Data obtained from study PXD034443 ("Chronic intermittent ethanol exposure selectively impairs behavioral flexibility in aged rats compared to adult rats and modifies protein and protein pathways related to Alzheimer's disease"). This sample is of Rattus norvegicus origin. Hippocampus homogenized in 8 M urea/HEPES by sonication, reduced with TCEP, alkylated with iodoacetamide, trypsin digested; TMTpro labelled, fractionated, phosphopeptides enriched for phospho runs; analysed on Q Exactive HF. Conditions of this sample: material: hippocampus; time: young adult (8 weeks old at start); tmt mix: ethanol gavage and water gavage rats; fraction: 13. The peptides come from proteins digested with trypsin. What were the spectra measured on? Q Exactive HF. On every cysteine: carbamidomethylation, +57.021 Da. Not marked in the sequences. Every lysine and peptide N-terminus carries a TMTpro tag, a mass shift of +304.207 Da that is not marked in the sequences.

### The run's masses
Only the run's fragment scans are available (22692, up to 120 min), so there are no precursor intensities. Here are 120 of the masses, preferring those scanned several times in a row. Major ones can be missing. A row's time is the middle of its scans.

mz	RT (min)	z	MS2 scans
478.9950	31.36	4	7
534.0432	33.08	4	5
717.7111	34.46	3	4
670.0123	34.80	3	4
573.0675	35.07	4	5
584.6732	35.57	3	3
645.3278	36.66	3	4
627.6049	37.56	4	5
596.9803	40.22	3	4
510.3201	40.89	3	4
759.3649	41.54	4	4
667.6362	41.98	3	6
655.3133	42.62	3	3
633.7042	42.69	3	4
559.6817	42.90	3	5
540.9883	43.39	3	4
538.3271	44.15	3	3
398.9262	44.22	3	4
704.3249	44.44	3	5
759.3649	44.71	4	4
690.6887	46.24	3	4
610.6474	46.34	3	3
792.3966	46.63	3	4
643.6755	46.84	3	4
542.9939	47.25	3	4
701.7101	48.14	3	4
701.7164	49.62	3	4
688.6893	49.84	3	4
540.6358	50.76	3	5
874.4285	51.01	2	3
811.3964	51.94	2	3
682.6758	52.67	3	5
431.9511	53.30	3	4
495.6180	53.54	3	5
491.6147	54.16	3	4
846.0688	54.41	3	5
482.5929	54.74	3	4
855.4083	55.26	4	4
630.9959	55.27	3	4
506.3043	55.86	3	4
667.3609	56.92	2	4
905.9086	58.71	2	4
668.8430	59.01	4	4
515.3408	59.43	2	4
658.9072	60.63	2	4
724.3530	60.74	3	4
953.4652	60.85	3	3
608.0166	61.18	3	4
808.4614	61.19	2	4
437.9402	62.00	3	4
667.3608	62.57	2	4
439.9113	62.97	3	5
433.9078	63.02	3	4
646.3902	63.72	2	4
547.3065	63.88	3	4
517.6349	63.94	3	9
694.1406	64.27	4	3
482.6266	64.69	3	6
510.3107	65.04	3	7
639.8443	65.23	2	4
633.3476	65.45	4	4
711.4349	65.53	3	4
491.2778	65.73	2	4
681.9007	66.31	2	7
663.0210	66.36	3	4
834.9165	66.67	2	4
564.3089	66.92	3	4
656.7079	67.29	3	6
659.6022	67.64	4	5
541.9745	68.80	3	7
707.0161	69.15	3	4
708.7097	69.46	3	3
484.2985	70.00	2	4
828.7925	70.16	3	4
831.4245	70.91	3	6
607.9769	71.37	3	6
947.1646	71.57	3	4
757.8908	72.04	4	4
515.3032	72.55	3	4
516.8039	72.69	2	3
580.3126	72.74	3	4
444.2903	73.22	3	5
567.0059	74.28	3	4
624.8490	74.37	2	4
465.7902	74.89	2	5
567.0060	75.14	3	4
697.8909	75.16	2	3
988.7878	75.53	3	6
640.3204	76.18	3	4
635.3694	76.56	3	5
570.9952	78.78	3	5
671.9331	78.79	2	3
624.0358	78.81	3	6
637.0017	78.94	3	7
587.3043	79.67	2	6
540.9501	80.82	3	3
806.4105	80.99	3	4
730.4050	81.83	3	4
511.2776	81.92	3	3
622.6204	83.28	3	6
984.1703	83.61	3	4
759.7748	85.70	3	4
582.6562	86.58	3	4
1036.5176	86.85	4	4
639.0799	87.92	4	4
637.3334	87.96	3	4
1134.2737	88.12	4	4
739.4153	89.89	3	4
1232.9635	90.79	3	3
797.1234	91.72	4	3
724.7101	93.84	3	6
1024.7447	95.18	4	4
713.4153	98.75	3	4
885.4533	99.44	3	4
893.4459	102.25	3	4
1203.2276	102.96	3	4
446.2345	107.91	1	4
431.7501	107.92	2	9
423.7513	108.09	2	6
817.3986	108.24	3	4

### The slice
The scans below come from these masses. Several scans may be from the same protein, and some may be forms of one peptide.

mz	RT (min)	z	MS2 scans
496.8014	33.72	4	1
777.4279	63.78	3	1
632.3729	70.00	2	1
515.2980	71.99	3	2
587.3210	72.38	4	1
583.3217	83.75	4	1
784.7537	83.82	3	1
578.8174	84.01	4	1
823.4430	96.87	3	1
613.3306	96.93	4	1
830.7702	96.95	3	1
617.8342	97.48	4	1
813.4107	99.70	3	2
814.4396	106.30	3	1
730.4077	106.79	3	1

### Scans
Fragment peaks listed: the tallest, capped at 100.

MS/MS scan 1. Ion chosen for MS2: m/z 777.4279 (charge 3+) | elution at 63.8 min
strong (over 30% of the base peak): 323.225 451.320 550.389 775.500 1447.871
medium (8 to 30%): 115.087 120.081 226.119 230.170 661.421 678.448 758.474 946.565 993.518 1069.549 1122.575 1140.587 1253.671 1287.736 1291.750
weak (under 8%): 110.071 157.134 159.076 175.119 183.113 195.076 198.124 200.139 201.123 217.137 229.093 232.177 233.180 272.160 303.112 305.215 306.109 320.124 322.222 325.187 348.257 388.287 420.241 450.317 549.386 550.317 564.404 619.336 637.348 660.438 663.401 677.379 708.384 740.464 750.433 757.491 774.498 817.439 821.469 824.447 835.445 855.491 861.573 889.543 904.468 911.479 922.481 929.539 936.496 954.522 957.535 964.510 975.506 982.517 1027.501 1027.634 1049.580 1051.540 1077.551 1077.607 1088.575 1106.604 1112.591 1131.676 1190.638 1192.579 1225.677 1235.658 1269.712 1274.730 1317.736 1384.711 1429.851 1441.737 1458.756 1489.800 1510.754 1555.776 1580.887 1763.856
Interpreted peaks: 451.320 = y1, 550.389 = y2, 678.448 = y3, 775.500 = y4, 889.543 = y5, 946.565 = y6, 1077.607 = y7, 824.447 = b5, 911.479 = b6, 982.517 = b7, 1069.549 = b8, 1140.587 = b9, 1253.671 = b10, 1384.711 = b11, 1441.737 = b12, 1555.776 = b13, 660.438 = y3-H2O, 661.421 = y3-NH3, 757.491 = y4-H2O, 758.474 = y4-NH3, 929.539 = y6-NH3, 1489.800 = y12-NH3, 964.510 = b7-H2O, 1051.540 = b8-H2O, 1122.575 = b9-H2O, 1235.658 = b10-H2O, 1763.856 = b15-NH3, 954.522 = a7, 1112.591 = a9, 1225.677 = a10, 159.076 = int. SA, 183.113 = int. LS-H2O, 198.124 = int. PQ-CO, 201.123 = int. LS, 226.119 = int. PQ, 272.160 = int. SAI, 303.112 = int. MGN, 325.187 = int. PQV, 120.081 = immonium F, 305.215 = cleaved tag
Hits:
1. FGDLSSASAIMGNPQVK (almost certain, 99%)
Protein: Hemoglobin subunit beta-2 (P11517) (or a close relative)

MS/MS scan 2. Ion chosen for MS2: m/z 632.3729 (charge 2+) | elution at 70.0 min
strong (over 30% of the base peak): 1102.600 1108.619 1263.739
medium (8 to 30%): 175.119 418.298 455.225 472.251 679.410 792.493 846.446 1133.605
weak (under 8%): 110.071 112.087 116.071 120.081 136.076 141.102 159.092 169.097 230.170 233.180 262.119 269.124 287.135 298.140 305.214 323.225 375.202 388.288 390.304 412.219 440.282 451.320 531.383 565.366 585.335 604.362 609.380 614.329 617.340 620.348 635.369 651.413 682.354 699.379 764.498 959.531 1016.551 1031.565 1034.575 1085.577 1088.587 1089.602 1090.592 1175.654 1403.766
Interpreted peaks: 175.119 = y1, 375.202 = y3, 472.251 = y4, 585.335 = y5, 699.379 = y6, 846.446 = y7, 418.298 = b1, 565.366 = b2, 679.410 = b3, 792.493 = b4, 287.135 = y2-NH3, 455.225 = y4-NH3, 682.354 = y6-NH3, 390.304 = a1, 651.413 = a3, 764.498 = a4, 1263.739 = p, 298.140 = int. PAE, 112.087 = immonium R-NH3, 120.081 = immonium F, 305.214 = cleaved tag
Hits:
1. LFNIPAER (almost certain, 99%)
Protein: Ubiquitin carboxyl-terminal hydrolase 4 (Usp4, B2GUZ1)

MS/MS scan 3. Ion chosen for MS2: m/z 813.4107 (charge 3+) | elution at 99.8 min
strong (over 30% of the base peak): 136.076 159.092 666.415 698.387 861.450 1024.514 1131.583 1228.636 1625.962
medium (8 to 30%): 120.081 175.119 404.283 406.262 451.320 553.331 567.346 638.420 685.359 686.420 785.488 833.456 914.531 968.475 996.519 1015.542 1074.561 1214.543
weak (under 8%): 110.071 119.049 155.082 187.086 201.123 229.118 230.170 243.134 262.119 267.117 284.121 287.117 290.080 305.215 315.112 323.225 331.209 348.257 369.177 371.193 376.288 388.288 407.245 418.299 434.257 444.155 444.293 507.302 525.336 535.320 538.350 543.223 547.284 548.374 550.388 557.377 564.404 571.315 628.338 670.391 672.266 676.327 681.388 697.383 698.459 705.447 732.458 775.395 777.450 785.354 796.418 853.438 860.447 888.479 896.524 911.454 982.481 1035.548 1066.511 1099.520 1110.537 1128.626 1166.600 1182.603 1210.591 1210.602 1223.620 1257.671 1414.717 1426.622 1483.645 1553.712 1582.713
Interpreted peaks: 175.119 = y1, 331.209 = y3, 444.293 = y4, 557.377 = y5, 686.420 = y6, 785.488 = y7, 914.531 = y8, 1074.561 = y9, 1131.583 = y10, 1228.636 = y11, 1414.717 = y12, 404.283 = b1, 567.346 = b2, 698.387 = b3, 861.450 = b4, 1024.514 = b5, 1210.591 = b6, 896.524 = y8-H2O, 376.288 = a1, 670.391 = a3, 833.456 = a4, 996.519 = a5, 1182.603 = a6, 155.082 = int. PG, 201.123 = int. EV-CO, 229.118 = int. EV, 243.134 = int. EI, 290.080 = int. CE, 315.112 = int. PGC, 444.155 = int. PGCE, 543.223 = int. PGCEV, 672.266 = int. PGCEVE, 136.076 = immonium Y, 159.092 = immonium W, 305.215 = cleaved tag
Hits:
1. VYMYYWPGCEVEILGVR (almost certain, 99%)
Protein: Glycerophosphocholine cholinephosphodiesterase ENPP6 (Enpp6, B0BND0)

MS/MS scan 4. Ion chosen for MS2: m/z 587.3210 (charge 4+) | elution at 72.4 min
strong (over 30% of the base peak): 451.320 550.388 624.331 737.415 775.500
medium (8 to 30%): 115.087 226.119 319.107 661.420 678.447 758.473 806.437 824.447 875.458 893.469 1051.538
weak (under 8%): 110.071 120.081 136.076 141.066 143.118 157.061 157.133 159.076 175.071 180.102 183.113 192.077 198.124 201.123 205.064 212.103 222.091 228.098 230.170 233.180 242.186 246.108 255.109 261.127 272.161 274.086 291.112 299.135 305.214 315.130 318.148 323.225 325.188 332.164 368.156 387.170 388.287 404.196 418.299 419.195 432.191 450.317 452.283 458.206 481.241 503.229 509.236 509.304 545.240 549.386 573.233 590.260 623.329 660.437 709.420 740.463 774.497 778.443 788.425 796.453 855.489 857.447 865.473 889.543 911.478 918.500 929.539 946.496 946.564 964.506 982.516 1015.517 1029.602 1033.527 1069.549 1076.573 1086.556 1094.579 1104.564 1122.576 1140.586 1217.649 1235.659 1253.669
Compared with scan 1, this peptide measures about 15.99 Da heavier. The peaks in common include that scan's b9, b10, y1, y2, y3, y4, y5 and y6.
Interpreted peaks: 451.320 = y1, 550.388 = y2, 678.447 = y3, 775.500 = y4, 889.543 = y5, 946.564 = y6, 452.283 = b1, 509.304 = b2, 624.331 = b3, 737.415 = b4, 824.447 = b5, 911.478 = b6, 982.516 = b7, 1069.549 = b8, 1140.586 = b9, 1253.669 = b10, 660.437 = y3-H2O, 661.420 = y3-NH3, 758.473 = y4-NH3, 929.539 = y6-NH3, 1029.602 = y7-CH4SO, 1076.573 = y7-NH3, 806.437 = b5-H2O, 893.469 = b6-H2O, 964.506 = b7-H2O, 1051.538 = b8-H2O, 1122.576 = b9-H2O, 1235.659 = b10-H2O, 709.420 = a4, 796.453 = a5, 141.066 = int. SA-H2O, 157.061 = int. SS-H2O, 159.076 = int. SA, 175.071 = int. SS, 183.113 = int. LS-H2O, 198.124 = int. PQ-CO, 201.123 = int. LS, 205.064 = int. M[+15.9949]G, 212.103 = int. NP, 226.119 = int. PQ, 228.098 = int. SSA-H2O, 246.108 = int. SSA, 261.127 = int. IM[+15.9949], 272.161 = int. SAI, 318.148 = int. IM[+15.9949]G, 319.107 = int. M[+15.9949]GN, 325.188 = int. PQV, 332.164 = int. AIM[+15.9949], 419.195 = int. SAIM[+15.9949], 432.191 = int. IM[+15.9949]GN, 120.081 = immonium F, 305.214 = cleaved tag
Hits:
1. FGDLSSASAIM[+15.9949]GNPQVK (almost certain, 99%)
Protein: Hemoglobin subunit beta-2 (P11517) (or a close relative)

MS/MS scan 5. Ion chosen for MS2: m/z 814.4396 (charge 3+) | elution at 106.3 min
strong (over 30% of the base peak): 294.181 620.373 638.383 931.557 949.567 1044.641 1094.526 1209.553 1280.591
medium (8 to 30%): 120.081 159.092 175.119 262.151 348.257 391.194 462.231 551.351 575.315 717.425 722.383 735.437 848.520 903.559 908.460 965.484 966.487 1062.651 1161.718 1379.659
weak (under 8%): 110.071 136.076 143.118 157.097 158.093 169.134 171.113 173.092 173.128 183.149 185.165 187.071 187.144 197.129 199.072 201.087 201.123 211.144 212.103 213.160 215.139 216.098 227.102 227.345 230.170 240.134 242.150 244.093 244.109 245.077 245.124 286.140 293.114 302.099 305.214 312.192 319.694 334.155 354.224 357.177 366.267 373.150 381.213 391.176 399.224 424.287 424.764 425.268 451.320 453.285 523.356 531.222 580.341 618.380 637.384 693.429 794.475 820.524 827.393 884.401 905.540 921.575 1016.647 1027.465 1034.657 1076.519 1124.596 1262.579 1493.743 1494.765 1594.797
Interpreted peaks: 175.119 = y1, 262.151 = y2, 391.194 = y3, 462.231 = y4, 575.315 = y5, 722.383 = y6, 908.460 = y7, 965.484 = y8, 1094.526 = y9, 1209.553 = y10, 1280.591 = y11, 1379.659 = y12, 551.351 = b2, 638.383 = b3, 735.437 = b4, 848.520 = b5, 949.567 = b6, 1062.651 = b7, 1161.718 = b8, 158.093 = y1-NH3, 245.124 = y2-NH3, 1076.519 = y9-H2O, 1262.579 = y11-H2O, 620.373 = b3-H2O, 717.425 = b4-H2O, 931.557 = b6-H2O, 1044.641 = b7-H2O, 424.287 = a1, 523.356 = a2, 820.524 = a5, 921.575 = a6, 1034.657 = a7, 143.118 = int. VA-CO, 171.113 = int. VA, 173.092 = int. AE-CO, 183.149 = int. PL-CO, 185.165 = int. LV-CO, 187.071 = int. AD, 187.144 = int. LT-CO, 197.129 = int. LT-H2O, 201.087 = int. AE, 211.144 = int. PL, 213.160 = int. LV, 215.139 = int. LT, 244.109 = int. GW, 245.077 = int. DE, 286.140 = int. VAD, 294.181 = int. PLT-H2O, 302.099 = int. DEG, 312.192 = int. PLT, 334.155 = int. WF, 373.150 = int. EGW, 391.176 = int. GWF, 399.224 = int. SPLT, 120.081 = immonium F, 159.092 = immonium W, 305.214 = cleaved tag
Hits:
1. FVSPLTLVADEGWFIAESR (almost certain, 99%)
Protein: Glycerophosphocholine cholinephosphodiesterase ENPP6 (Enpp6, B0BND0)

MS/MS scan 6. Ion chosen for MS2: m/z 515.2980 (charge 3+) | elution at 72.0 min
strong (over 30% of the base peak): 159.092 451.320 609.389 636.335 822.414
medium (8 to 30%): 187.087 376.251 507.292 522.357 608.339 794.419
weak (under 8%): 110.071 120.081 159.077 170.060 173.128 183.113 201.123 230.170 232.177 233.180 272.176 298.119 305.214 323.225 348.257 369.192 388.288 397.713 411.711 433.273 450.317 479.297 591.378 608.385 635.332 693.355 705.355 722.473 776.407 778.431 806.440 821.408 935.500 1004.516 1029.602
Interpreted peaks: 451.320 = y1, 522.357 = y2, 609.389 = y3, 722.473 = y4, 376.251 = b1, 507.292 = b2, 636.335 = b3, 822.414 = b4, 935.500 = b5, 591.378 = y3-H2O, 1004.516 = b6-H2O, 348.257 = a1, 479.297 = a2, 608.339 = a3, 794.419 = a4, 159.077 = int. SA, 173.128 = int. IS-CO, 183.113 = int. IS-H2O, 201.123 = int. IS, 159.092 = immonium W, 305.214 = cleaved tag
Hits:
1. AMEWISAK (almost certain, 99%)
Protein: ATP-dependent 6-phosphofructokinase, platelet type (Pfkp, P47860)

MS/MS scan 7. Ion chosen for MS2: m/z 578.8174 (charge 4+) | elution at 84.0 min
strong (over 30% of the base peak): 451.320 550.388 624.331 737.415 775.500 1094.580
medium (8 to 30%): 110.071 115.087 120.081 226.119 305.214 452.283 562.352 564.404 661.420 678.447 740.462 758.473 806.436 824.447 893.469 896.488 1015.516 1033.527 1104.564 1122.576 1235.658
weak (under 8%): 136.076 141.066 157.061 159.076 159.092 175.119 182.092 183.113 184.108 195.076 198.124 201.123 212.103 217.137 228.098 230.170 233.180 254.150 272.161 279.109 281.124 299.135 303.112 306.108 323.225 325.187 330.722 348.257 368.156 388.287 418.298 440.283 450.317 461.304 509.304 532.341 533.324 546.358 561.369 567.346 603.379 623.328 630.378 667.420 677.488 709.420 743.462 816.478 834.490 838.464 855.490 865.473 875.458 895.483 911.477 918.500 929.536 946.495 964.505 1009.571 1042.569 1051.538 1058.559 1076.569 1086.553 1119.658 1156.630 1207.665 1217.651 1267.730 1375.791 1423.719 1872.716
Interpreted peaks: none
Hits: not identified

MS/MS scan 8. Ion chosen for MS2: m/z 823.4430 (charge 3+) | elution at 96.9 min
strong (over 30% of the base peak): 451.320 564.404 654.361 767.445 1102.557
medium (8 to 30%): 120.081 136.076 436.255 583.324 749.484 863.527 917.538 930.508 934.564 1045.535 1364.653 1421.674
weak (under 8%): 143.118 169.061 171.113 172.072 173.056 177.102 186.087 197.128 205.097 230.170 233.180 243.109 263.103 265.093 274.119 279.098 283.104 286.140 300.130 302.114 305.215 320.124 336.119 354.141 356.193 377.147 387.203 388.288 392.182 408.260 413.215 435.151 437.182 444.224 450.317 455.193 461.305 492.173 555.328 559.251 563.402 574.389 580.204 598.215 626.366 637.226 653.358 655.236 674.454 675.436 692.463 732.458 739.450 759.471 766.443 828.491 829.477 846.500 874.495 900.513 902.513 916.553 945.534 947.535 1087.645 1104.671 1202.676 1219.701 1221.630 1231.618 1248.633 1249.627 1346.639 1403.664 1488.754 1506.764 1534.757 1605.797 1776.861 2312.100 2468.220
Interpreted peaks: 451.320 = y1, 564.404 = y2, 692.463 = y3, 749.484 = y4, 863.527 = y5, 934.564 = y6, 1104.671 = y8, 1219.701 = y9, 436.255 = b1, 583.324 = b2, 654.361 = b3, 767.445 = b4, 930.508 = b5, 1045.535 = b6, 1102.557 = b7, 1249.627 = b8, 1364.653 = b9, 1421.674 = b10, 1534.757 = b11, 1605.797 = b12, 1776.861 = b14, 674.454 = y3-H2O, 675.436 = y3-NH3, 732.458 = y4-NH3, 846.500 = y5-NH3, 917.538 = y6-NH3, 1087.645 = y8-NH3, 1202.676 = y9-NH3, 1231.618 = b8-H2O, 1346.639 = b9-H2O, 1403.664 = b10-H2O, 408.260 = a1, 555.328 = a2, 626.366 = a3, 739.450 = a4, 902.513 = a5, 1221.630 = a8, 1506.764 = a11, 143.118 = int. GL-CO, 171.113 = int. GL, 172.072 = int. NG, 173.056 = int. DG, 177.102 = int. GF-CO, 186.087 = int. AN, 205.097 = int. GF, 243.109 = int. ANG, 263.103 = int. FD, 279.098 = int. YD, 286.140 = int. DGL, 300.130 = int. NGQ, 320.124 = int. DGF, 336.119 = int. YDG, 356.193 = int. GLAN, 377.147 = int. GFDG, 392.182 = int. IYD, 413.215 = int. NGQI, 435.151 = int. DGFD, 120.081 = immonium F, 136.076 = immonium Y, 305.215 = cleaved tag
Hits:
1. MFAIYDGFDGLANGQIK (almost certain, 99%)
Protein: ATP-dependent 6-phosphofructokinase, platelet type (Pfkp, P47860)

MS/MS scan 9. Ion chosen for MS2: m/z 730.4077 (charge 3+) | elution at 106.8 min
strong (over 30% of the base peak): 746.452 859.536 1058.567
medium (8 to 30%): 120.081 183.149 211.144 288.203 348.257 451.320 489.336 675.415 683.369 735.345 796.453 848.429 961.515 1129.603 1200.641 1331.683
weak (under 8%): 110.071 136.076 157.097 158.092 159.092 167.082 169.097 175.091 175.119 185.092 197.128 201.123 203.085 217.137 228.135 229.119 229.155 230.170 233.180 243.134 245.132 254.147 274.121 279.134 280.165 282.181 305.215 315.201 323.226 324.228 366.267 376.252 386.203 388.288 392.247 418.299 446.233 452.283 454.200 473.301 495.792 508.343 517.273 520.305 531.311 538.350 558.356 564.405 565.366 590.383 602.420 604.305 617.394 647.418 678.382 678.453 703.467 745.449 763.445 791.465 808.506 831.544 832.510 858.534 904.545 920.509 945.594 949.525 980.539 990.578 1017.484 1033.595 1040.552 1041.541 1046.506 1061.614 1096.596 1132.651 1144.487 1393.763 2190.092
Interpreted peaks: 175.119 = y1, 763.445 = y7, 949.525 = y8, 1096.596 = y9, 1393.763 = y12, 392.247 = b1, 520.305 = b3, 683.369 = b4, 796.453 = b5, 980.539 = b7, 158.092 = y1-NH3, 120.081 = immonium F, 136.076 = immonium Y, 159.092 = immonium W, 305.215 = cleaved tag
Hits:
1. SAGYLPSLFWGFITLGR (highly likely, 90%)
Protein: Major facilitator superfamily domain-containing protein 4A (Mfsd4a, A0A0G2K6P5)

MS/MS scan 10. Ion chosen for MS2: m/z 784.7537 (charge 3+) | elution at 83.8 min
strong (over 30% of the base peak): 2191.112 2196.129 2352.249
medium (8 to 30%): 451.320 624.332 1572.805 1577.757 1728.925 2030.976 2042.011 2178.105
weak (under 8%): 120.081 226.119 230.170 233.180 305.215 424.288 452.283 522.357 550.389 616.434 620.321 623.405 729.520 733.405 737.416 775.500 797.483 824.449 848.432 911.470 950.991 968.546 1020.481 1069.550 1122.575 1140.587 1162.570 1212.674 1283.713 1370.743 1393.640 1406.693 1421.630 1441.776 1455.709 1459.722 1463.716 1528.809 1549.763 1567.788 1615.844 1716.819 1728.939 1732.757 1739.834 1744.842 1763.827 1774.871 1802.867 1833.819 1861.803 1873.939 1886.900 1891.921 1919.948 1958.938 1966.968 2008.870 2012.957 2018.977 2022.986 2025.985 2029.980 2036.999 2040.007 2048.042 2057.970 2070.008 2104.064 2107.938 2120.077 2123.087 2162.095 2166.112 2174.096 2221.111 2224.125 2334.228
Interpreted peaks: none
Hits: no reliable match

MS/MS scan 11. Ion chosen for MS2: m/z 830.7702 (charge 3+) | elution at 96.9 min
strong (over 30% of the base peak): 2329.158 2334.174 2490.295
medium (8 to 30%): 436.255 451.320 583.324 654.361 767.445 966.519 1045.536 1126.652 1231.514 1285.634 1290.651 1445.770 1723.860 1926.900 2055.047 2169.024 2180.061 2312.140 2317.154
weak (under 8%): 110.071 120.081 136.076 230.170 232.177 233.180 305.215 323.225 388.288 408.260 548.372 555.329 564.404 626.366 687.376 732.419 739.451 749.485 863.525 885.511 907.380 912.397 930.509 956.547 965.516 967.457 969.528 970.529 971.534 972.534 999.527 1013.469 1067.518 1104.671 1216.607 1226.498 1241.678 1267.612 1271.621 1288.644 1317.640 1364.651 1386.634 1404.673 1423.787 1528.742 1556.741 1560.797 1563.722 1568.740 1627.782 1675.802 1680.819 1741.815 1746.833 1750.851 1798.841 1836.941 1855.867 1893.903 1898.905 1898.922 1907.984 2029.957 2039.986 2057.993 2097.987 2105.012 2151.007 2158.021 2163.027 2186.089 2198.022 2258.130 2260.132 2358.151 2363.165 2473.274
Compared with scan 8, this peptide measures about 21.98 Da heavier. The peaks in common include scan 8's b4, b5, b6, y1, y2, y4, y5 and y8. Shifted by that mass: scan 8's b9 to 1386.634, b11 to 1556.741, b12 to 1627.782, b14 to 1798.841, y9 to 1241.678.
Interpreted peaks: 451.320 = y1, 564.404 = y2, 749.485 = y4, 863.525 = y5, 1104.671 = y8, 1241.678 = y9, 1445.770 = y11, 1560.797 = y12, 1723.860 = y13, 1836.941 = y14, 1907.984 = y15, 2055.047 = y16, 436.255 = b1, 583.324 = b2, 654.361 = b3, 767.445 = b4, 930.509 = b5, 1045.536 = b6, 1386.634 = b9, 1556.741 = b11, 1627.782 = b12, 1741.815 = b13, 1798.841 = b14, 1926.900 = b15, 2039.986 = b16, 408.260 = a1, 555.329 = a2, 626.366 = a3, 739.451 = a4, 1528.742 = a11, 1898.905 = a15, 2490.295 = p, 120.081 = immonium F, 136.076 = immonium Y, 305.215 = cleaved tag
Hits:
1. MFAIYDGFDGLANGQIK + a sodium ion in place of a proton (+21.982 Da) (site open) (highly likely, 90%)
Protein: ATP-dependent 6-phosphofructokinase, platelet type (Pfkp, P47860)

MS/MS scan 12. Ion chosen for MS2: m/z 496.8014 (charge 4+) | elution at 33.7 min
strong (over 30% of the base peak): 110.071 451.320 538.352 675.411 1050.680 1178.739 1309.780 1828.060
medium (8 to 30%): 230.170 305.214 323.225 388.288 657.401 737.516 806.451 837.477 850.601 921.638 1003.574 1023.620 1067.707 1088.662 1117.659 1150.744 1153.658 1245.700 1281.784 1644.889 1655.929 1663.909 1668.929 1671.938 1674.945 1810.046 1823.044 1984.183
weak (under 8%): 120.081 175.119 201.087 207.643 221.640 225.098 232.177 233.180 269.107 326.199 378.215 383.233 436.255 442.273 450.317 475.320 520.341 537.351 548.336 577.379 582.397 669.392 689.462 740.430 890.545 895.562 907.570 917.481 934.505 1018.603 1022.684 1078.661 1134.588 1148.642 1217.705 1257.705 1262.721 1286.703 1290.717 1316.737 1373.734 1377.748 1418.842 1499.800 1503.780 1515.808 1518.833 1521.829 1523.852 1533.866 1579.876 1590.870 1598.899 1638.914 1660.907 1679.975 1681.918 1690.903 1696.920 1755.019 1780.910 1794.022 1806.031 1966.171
Interpreted peaks: 451.320 = y1, 538.352 = y2, 675.411 = y3, 806.451 = y4, 934.505 = y5, 1134.588 = y7, 737.516 = b1, 850.601 = b2, 921.638 = b3, 1050.680 = b4, 1178.739 = b5, 1309.780 = b6, 1533.866 = b8, 520.341 = y2-H2O, 657.401 = y3-H2O, 917.481 = y5-NH3, 1022.684 = a4, 1150.744 = a5, 1281.784 = a6, 1984.183 = p, 201.087 = int. AE, 225.098 = int. HS, 269.107 = int. MH, 110.071 = immonium H, 305.214 = cleaved tag
Hits:
1. KIAEQMHSK (almost certain, 99%)
Protein: ATP-dependent 6-phosphofructokinase, platelet type (Pfkp, P47860)

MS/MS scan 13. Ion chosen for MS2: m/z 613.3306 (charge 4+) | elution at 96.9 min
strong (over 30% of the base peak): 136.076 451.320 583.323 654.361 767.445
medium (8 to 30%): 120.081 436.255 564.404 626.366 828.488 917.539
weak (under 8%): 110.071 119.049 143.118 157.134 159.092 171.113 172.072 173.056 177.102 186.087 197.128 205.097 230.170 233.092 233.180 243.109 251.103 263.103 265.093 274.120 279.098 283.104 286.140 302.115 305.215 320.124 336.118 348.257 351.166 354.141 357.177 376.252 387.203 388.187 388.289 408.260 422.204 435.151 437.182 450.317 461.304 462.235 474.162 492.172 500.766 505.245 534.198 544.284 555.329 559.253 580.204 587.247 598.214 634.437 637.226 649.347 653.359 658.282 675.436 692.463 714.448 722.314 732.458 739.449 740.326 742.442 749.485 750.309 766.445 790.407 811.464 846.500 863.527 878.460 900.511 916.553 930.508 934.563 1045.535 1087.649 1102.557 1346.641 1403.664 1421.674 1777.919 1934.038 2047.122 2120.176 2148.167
Against scan 8, the neutral mass is about 18.01 Da lighter. Recurring here: that scan's b6, b7, y1, y2, y3, y4, y5 and y6. Shifted by that mass: scan 8's b9 to 1346.641, b10 to 1403.664.
Interpreted peaks: 451.320 = y1, 564.404 = y2, 692.463 = y3, 749.485 = y4, 863.527 = y5, 934.563 = y6, 436.255 = b1, 583.323 = b2, 654.361 = b3, 767.445 = b4, 930.508 = b5, 1045.535 = b6, 1102.557 = b7, 1346.641 = b9, 1403.664 = b10, 675.436 = y3-NH3, 732.458 = y4-NH3, 846.500 = y5-NH3, 917.539 = y6-NH3, 1087.649 = y8-NH3, 408.260 = a1, 555.329 = a2, 626.366 = a3, 739.449 = a4, 143.118 = int. GL-CO, 171.113 = int. GL, 172.072 = int. NG, 173.056 = int. DG, 177.102 = int. GF-CO, 186.087 = int. AN, 205.097 = int. GF, 243.109 = int. ANG, 251.103 = int. YD-CO, 279.098 = int. YD, 302.115 = int. GFD[-18.0106], 320.124 = int. DGF, 336.118 = int. YDG, 120.081 = immonium F, 136.076 = immonium Y, 305.215 = cleaved tag
Hits:
1. MFAIYDGFD[-18.0106]GLANGQIK (highly likely, 85%)
2. something else (less likely, 15%)
Protein: ATP-dependent 6-phosphofructokinase, platelet type (Pfkp, P47860)

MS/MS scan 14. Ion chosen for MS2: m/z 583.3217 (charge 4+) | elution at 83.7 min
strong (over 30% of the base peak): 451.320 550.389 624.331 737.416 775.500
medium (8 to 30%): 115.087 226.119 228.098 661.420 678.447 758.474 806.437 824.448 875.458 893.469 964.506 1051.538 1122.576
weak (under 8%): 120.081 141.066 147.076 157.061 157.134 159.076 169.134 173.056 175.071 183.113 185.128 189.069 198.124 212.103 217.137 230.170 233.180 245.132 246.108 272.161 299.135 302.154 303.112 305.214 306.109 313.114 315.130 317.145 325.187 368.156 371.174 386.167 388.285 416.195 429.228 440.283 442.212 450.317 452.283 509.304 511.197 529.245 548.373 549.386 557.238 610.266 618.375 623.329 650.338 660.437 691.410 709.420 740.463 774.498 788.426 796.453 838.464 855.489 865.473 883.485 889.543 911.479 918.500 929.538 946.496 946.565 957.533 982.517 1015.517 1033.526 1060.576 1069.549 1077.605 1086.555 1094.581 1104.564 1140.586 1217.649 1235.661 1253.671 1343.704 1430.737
The same neutral mass as scan 1, in a different charge state, but 20 min later. Recurring here: that scan's b10, y1, y2, y3, y4, y5, y6 and y7.
Interpreted peaks: 451.320 = y1, 550.389 = y2, 678.447 = y3, 775.500 = y4, 889.543 = y5, 946.565 = y6, 1077.605 = y7, 452.283 = b1, 509.304 = b2, 624.331 = b3, 737.416 = b4, 824.448 = b5, 911.479 = b6, 982.517 = b7, 1069.549 = b8, 1140.586 = b9, 1253.671 = b10, 660.437 = y3-H2O, 661.420 = y3-NH3, 758.474 = y4-NH3, 929.538 = y6-NH3, 1060.576 = y7-NH3, 788.426 = y13-H2O²⁺, 806.437 = b5-H2O, 893.469 = b6-H2O, 964.506 = b7-H2O, 1051.538 = b8-H2O, 1122.576 = b9-H2O, 1235.661 = b10-H2O, 709.420 = a4, 796.453 = a5, 883.485 = a6, 141.066 = int. SA-H2O, 147.076 = int. SS-CO, 157.061 = int. SS-H2O, 157.134 = int. AI-CO, 159.076 = int. SA, 173.056 = int. GD, 175.071 = int. SS, 185.128 = int. AI, 189.069 = int. MG, 198.124 = int. PQ-CO, 212.103 = int. NP, 217.137 = int. IM-CO, 226.119 = int. PQ, 228.098 = int. SSA-H2O, 245.132 = int. IM, 246.108 = int. SSA, 272.161 = int. SAI, 302.154 = int. IMG, 303.112 = int. MGN, 317.145 = int. SASA, 325.187 = int. PQV, 416.195 = int. IMGN, 120.081 = immonium F, 305.214 = cleaved tag
Hits:
1. FGDLSSASAIMGNPQVK (almost certain, 99%)
Protein: Hemoglobin subunit beta-2 (P11517) (or a close relative)

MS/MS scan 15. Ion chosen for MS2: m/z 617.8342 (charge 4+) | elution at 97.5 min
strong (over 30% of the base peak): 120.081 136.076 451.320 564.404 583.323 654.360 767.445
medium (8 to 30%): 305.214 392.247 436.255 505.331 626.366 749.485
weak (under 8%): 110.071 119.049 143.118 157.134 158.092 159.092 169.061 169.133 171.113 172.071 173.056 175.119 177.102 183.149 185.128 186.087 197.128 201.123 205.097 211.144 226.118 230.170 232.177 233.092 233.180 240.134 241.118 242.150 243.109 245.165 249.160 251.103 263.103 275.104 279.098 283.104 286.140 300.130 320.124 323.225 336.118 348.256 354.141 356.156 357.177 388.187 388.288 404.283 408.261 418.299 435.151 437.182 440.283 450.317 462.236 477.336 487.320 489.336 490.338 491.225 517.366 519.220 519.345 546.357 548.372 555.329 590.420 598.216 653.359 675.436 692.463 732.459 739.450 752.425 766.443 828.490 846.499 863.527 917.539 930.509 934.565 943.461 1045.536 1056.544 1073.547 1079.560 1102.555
The same neutral mass as scan 8, in a different charge state. Recurring here: scan 8's b6, b7, y1, y2, y3, y4, y5 and y6.
Interpreted peaks: 451.320 = y1, 564.404 = y2, 692.463 = y3, 749.485 = y4, 863.527 = y5, 934.565 = y6, 436.255 = b1, 583.323 = b2, 654.360 = b3, 767.445 = b4, 930.509 = b5, 1045.536 = b6, 1102.555 = b7, 675.436 = y3-NH3, 732.459 = y4-NH3, 846.499 = y5-NH3, 917.539 = y6-NH3, 408.261 = a1, 555.329 = a2, 626.366 = a3, 739.450 = a4, 143.118 = int. GL-CO, 157.134 = int. AI-CO, 158.092 = int. AN-CO, 171.113 = int. GL, 172.071 = int. NG, 173.056 = int. DG, 177.102 = int. GF-CO, 185.128 = int. AI, 186.087 = int. AN, 205.097 = int. GF, 242.150 = int. QI, 243.109 = int. ANG, 251.103 = int. YD-CO, 263.103 = int. FD, 279.098 = int. YD, 286.140 = int. DGL, 300.130 = int. NGQ, 320.124 = int. DGF, 336.118 = int. YDG, 357.177 = int. DGLA, 435.151 = int. DGFD, 120.081 = immonium F, 136.076 = immonium Y, 305.214 = cleaved tag
Hits:
1. MFAIYDGFDGLANGQIK (almost certain, 99%)
Protein: ATP-dependent 6-phosphofructokinase, platelet type (Pfkp, P47860)

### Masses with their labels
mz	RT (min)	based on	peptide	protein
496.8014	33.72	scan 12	KIAEQMHSK	Pfkp
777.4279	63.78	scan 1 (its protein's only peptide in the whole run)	FGDLSSASAIMGNPQVK	Hemoglobin subunit beta-2 (P11517) (or a close relative) (rests on one peptide)
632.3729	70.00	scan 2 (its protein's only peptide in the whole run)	LFNIPAER	Usp4 (rests on one peptide)
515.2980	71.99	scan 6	AMEWISAK	Pfkp
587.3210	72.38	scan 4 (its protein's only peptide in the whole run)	FGDLSSASAIM[+15.9949]GNPQVK	Hemoglobin subunit beta-2 (P11517) (or a close relative) (rests on one peptide)
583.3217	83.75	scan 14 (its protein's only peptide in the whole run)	FGDLSSASAIMGNPQVK	Hemoglobin subunit beta-2 (P11517) (or a close relative) (rests on one peptide)
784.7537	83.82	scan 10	unknown	-
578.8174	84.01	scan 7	unknown	-
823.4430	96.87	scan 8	MFAIYDGFDGLANGQIK	Pfkp
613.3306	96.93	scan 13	MFAIYDGFD[-18.0106]GLANGQIK	Pfkp
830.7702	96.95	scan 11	MFAIYDGFDGLANGQIK + a sodium ion in place of a proton (+21.982 Da) (site open)	Pfkp
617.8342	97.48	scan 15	MFAIYDGFDGLANGQIK	Pfkp
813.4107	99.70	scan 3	VYMYYWPGCEVEILGVR	Enpp6
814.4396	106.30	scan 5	FVSPLTLVADEGWFIAESR	Enpp6
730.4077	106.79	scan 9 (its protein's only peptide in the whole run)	SAGYLPSLFWGFITLGR	Mfsd4a (rests on one peptide)

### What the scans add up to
- Scans 3 and 5: 2 peptides of Glycerophosphocholine cholinephosphodiesterase ENPP6 (Enpp6, B0BND0). These scans cover residues 134-150 and 315-333 of its 440 residues.
- Scans 6, 8, 11, 12, 13 and 15: 3 peptides of ATP-dependent 6-phosphofructokinase, platelet type (Pfkp, P47860). These scans cover residues 443-459, 490-498 and 693-700 of its 788 residues.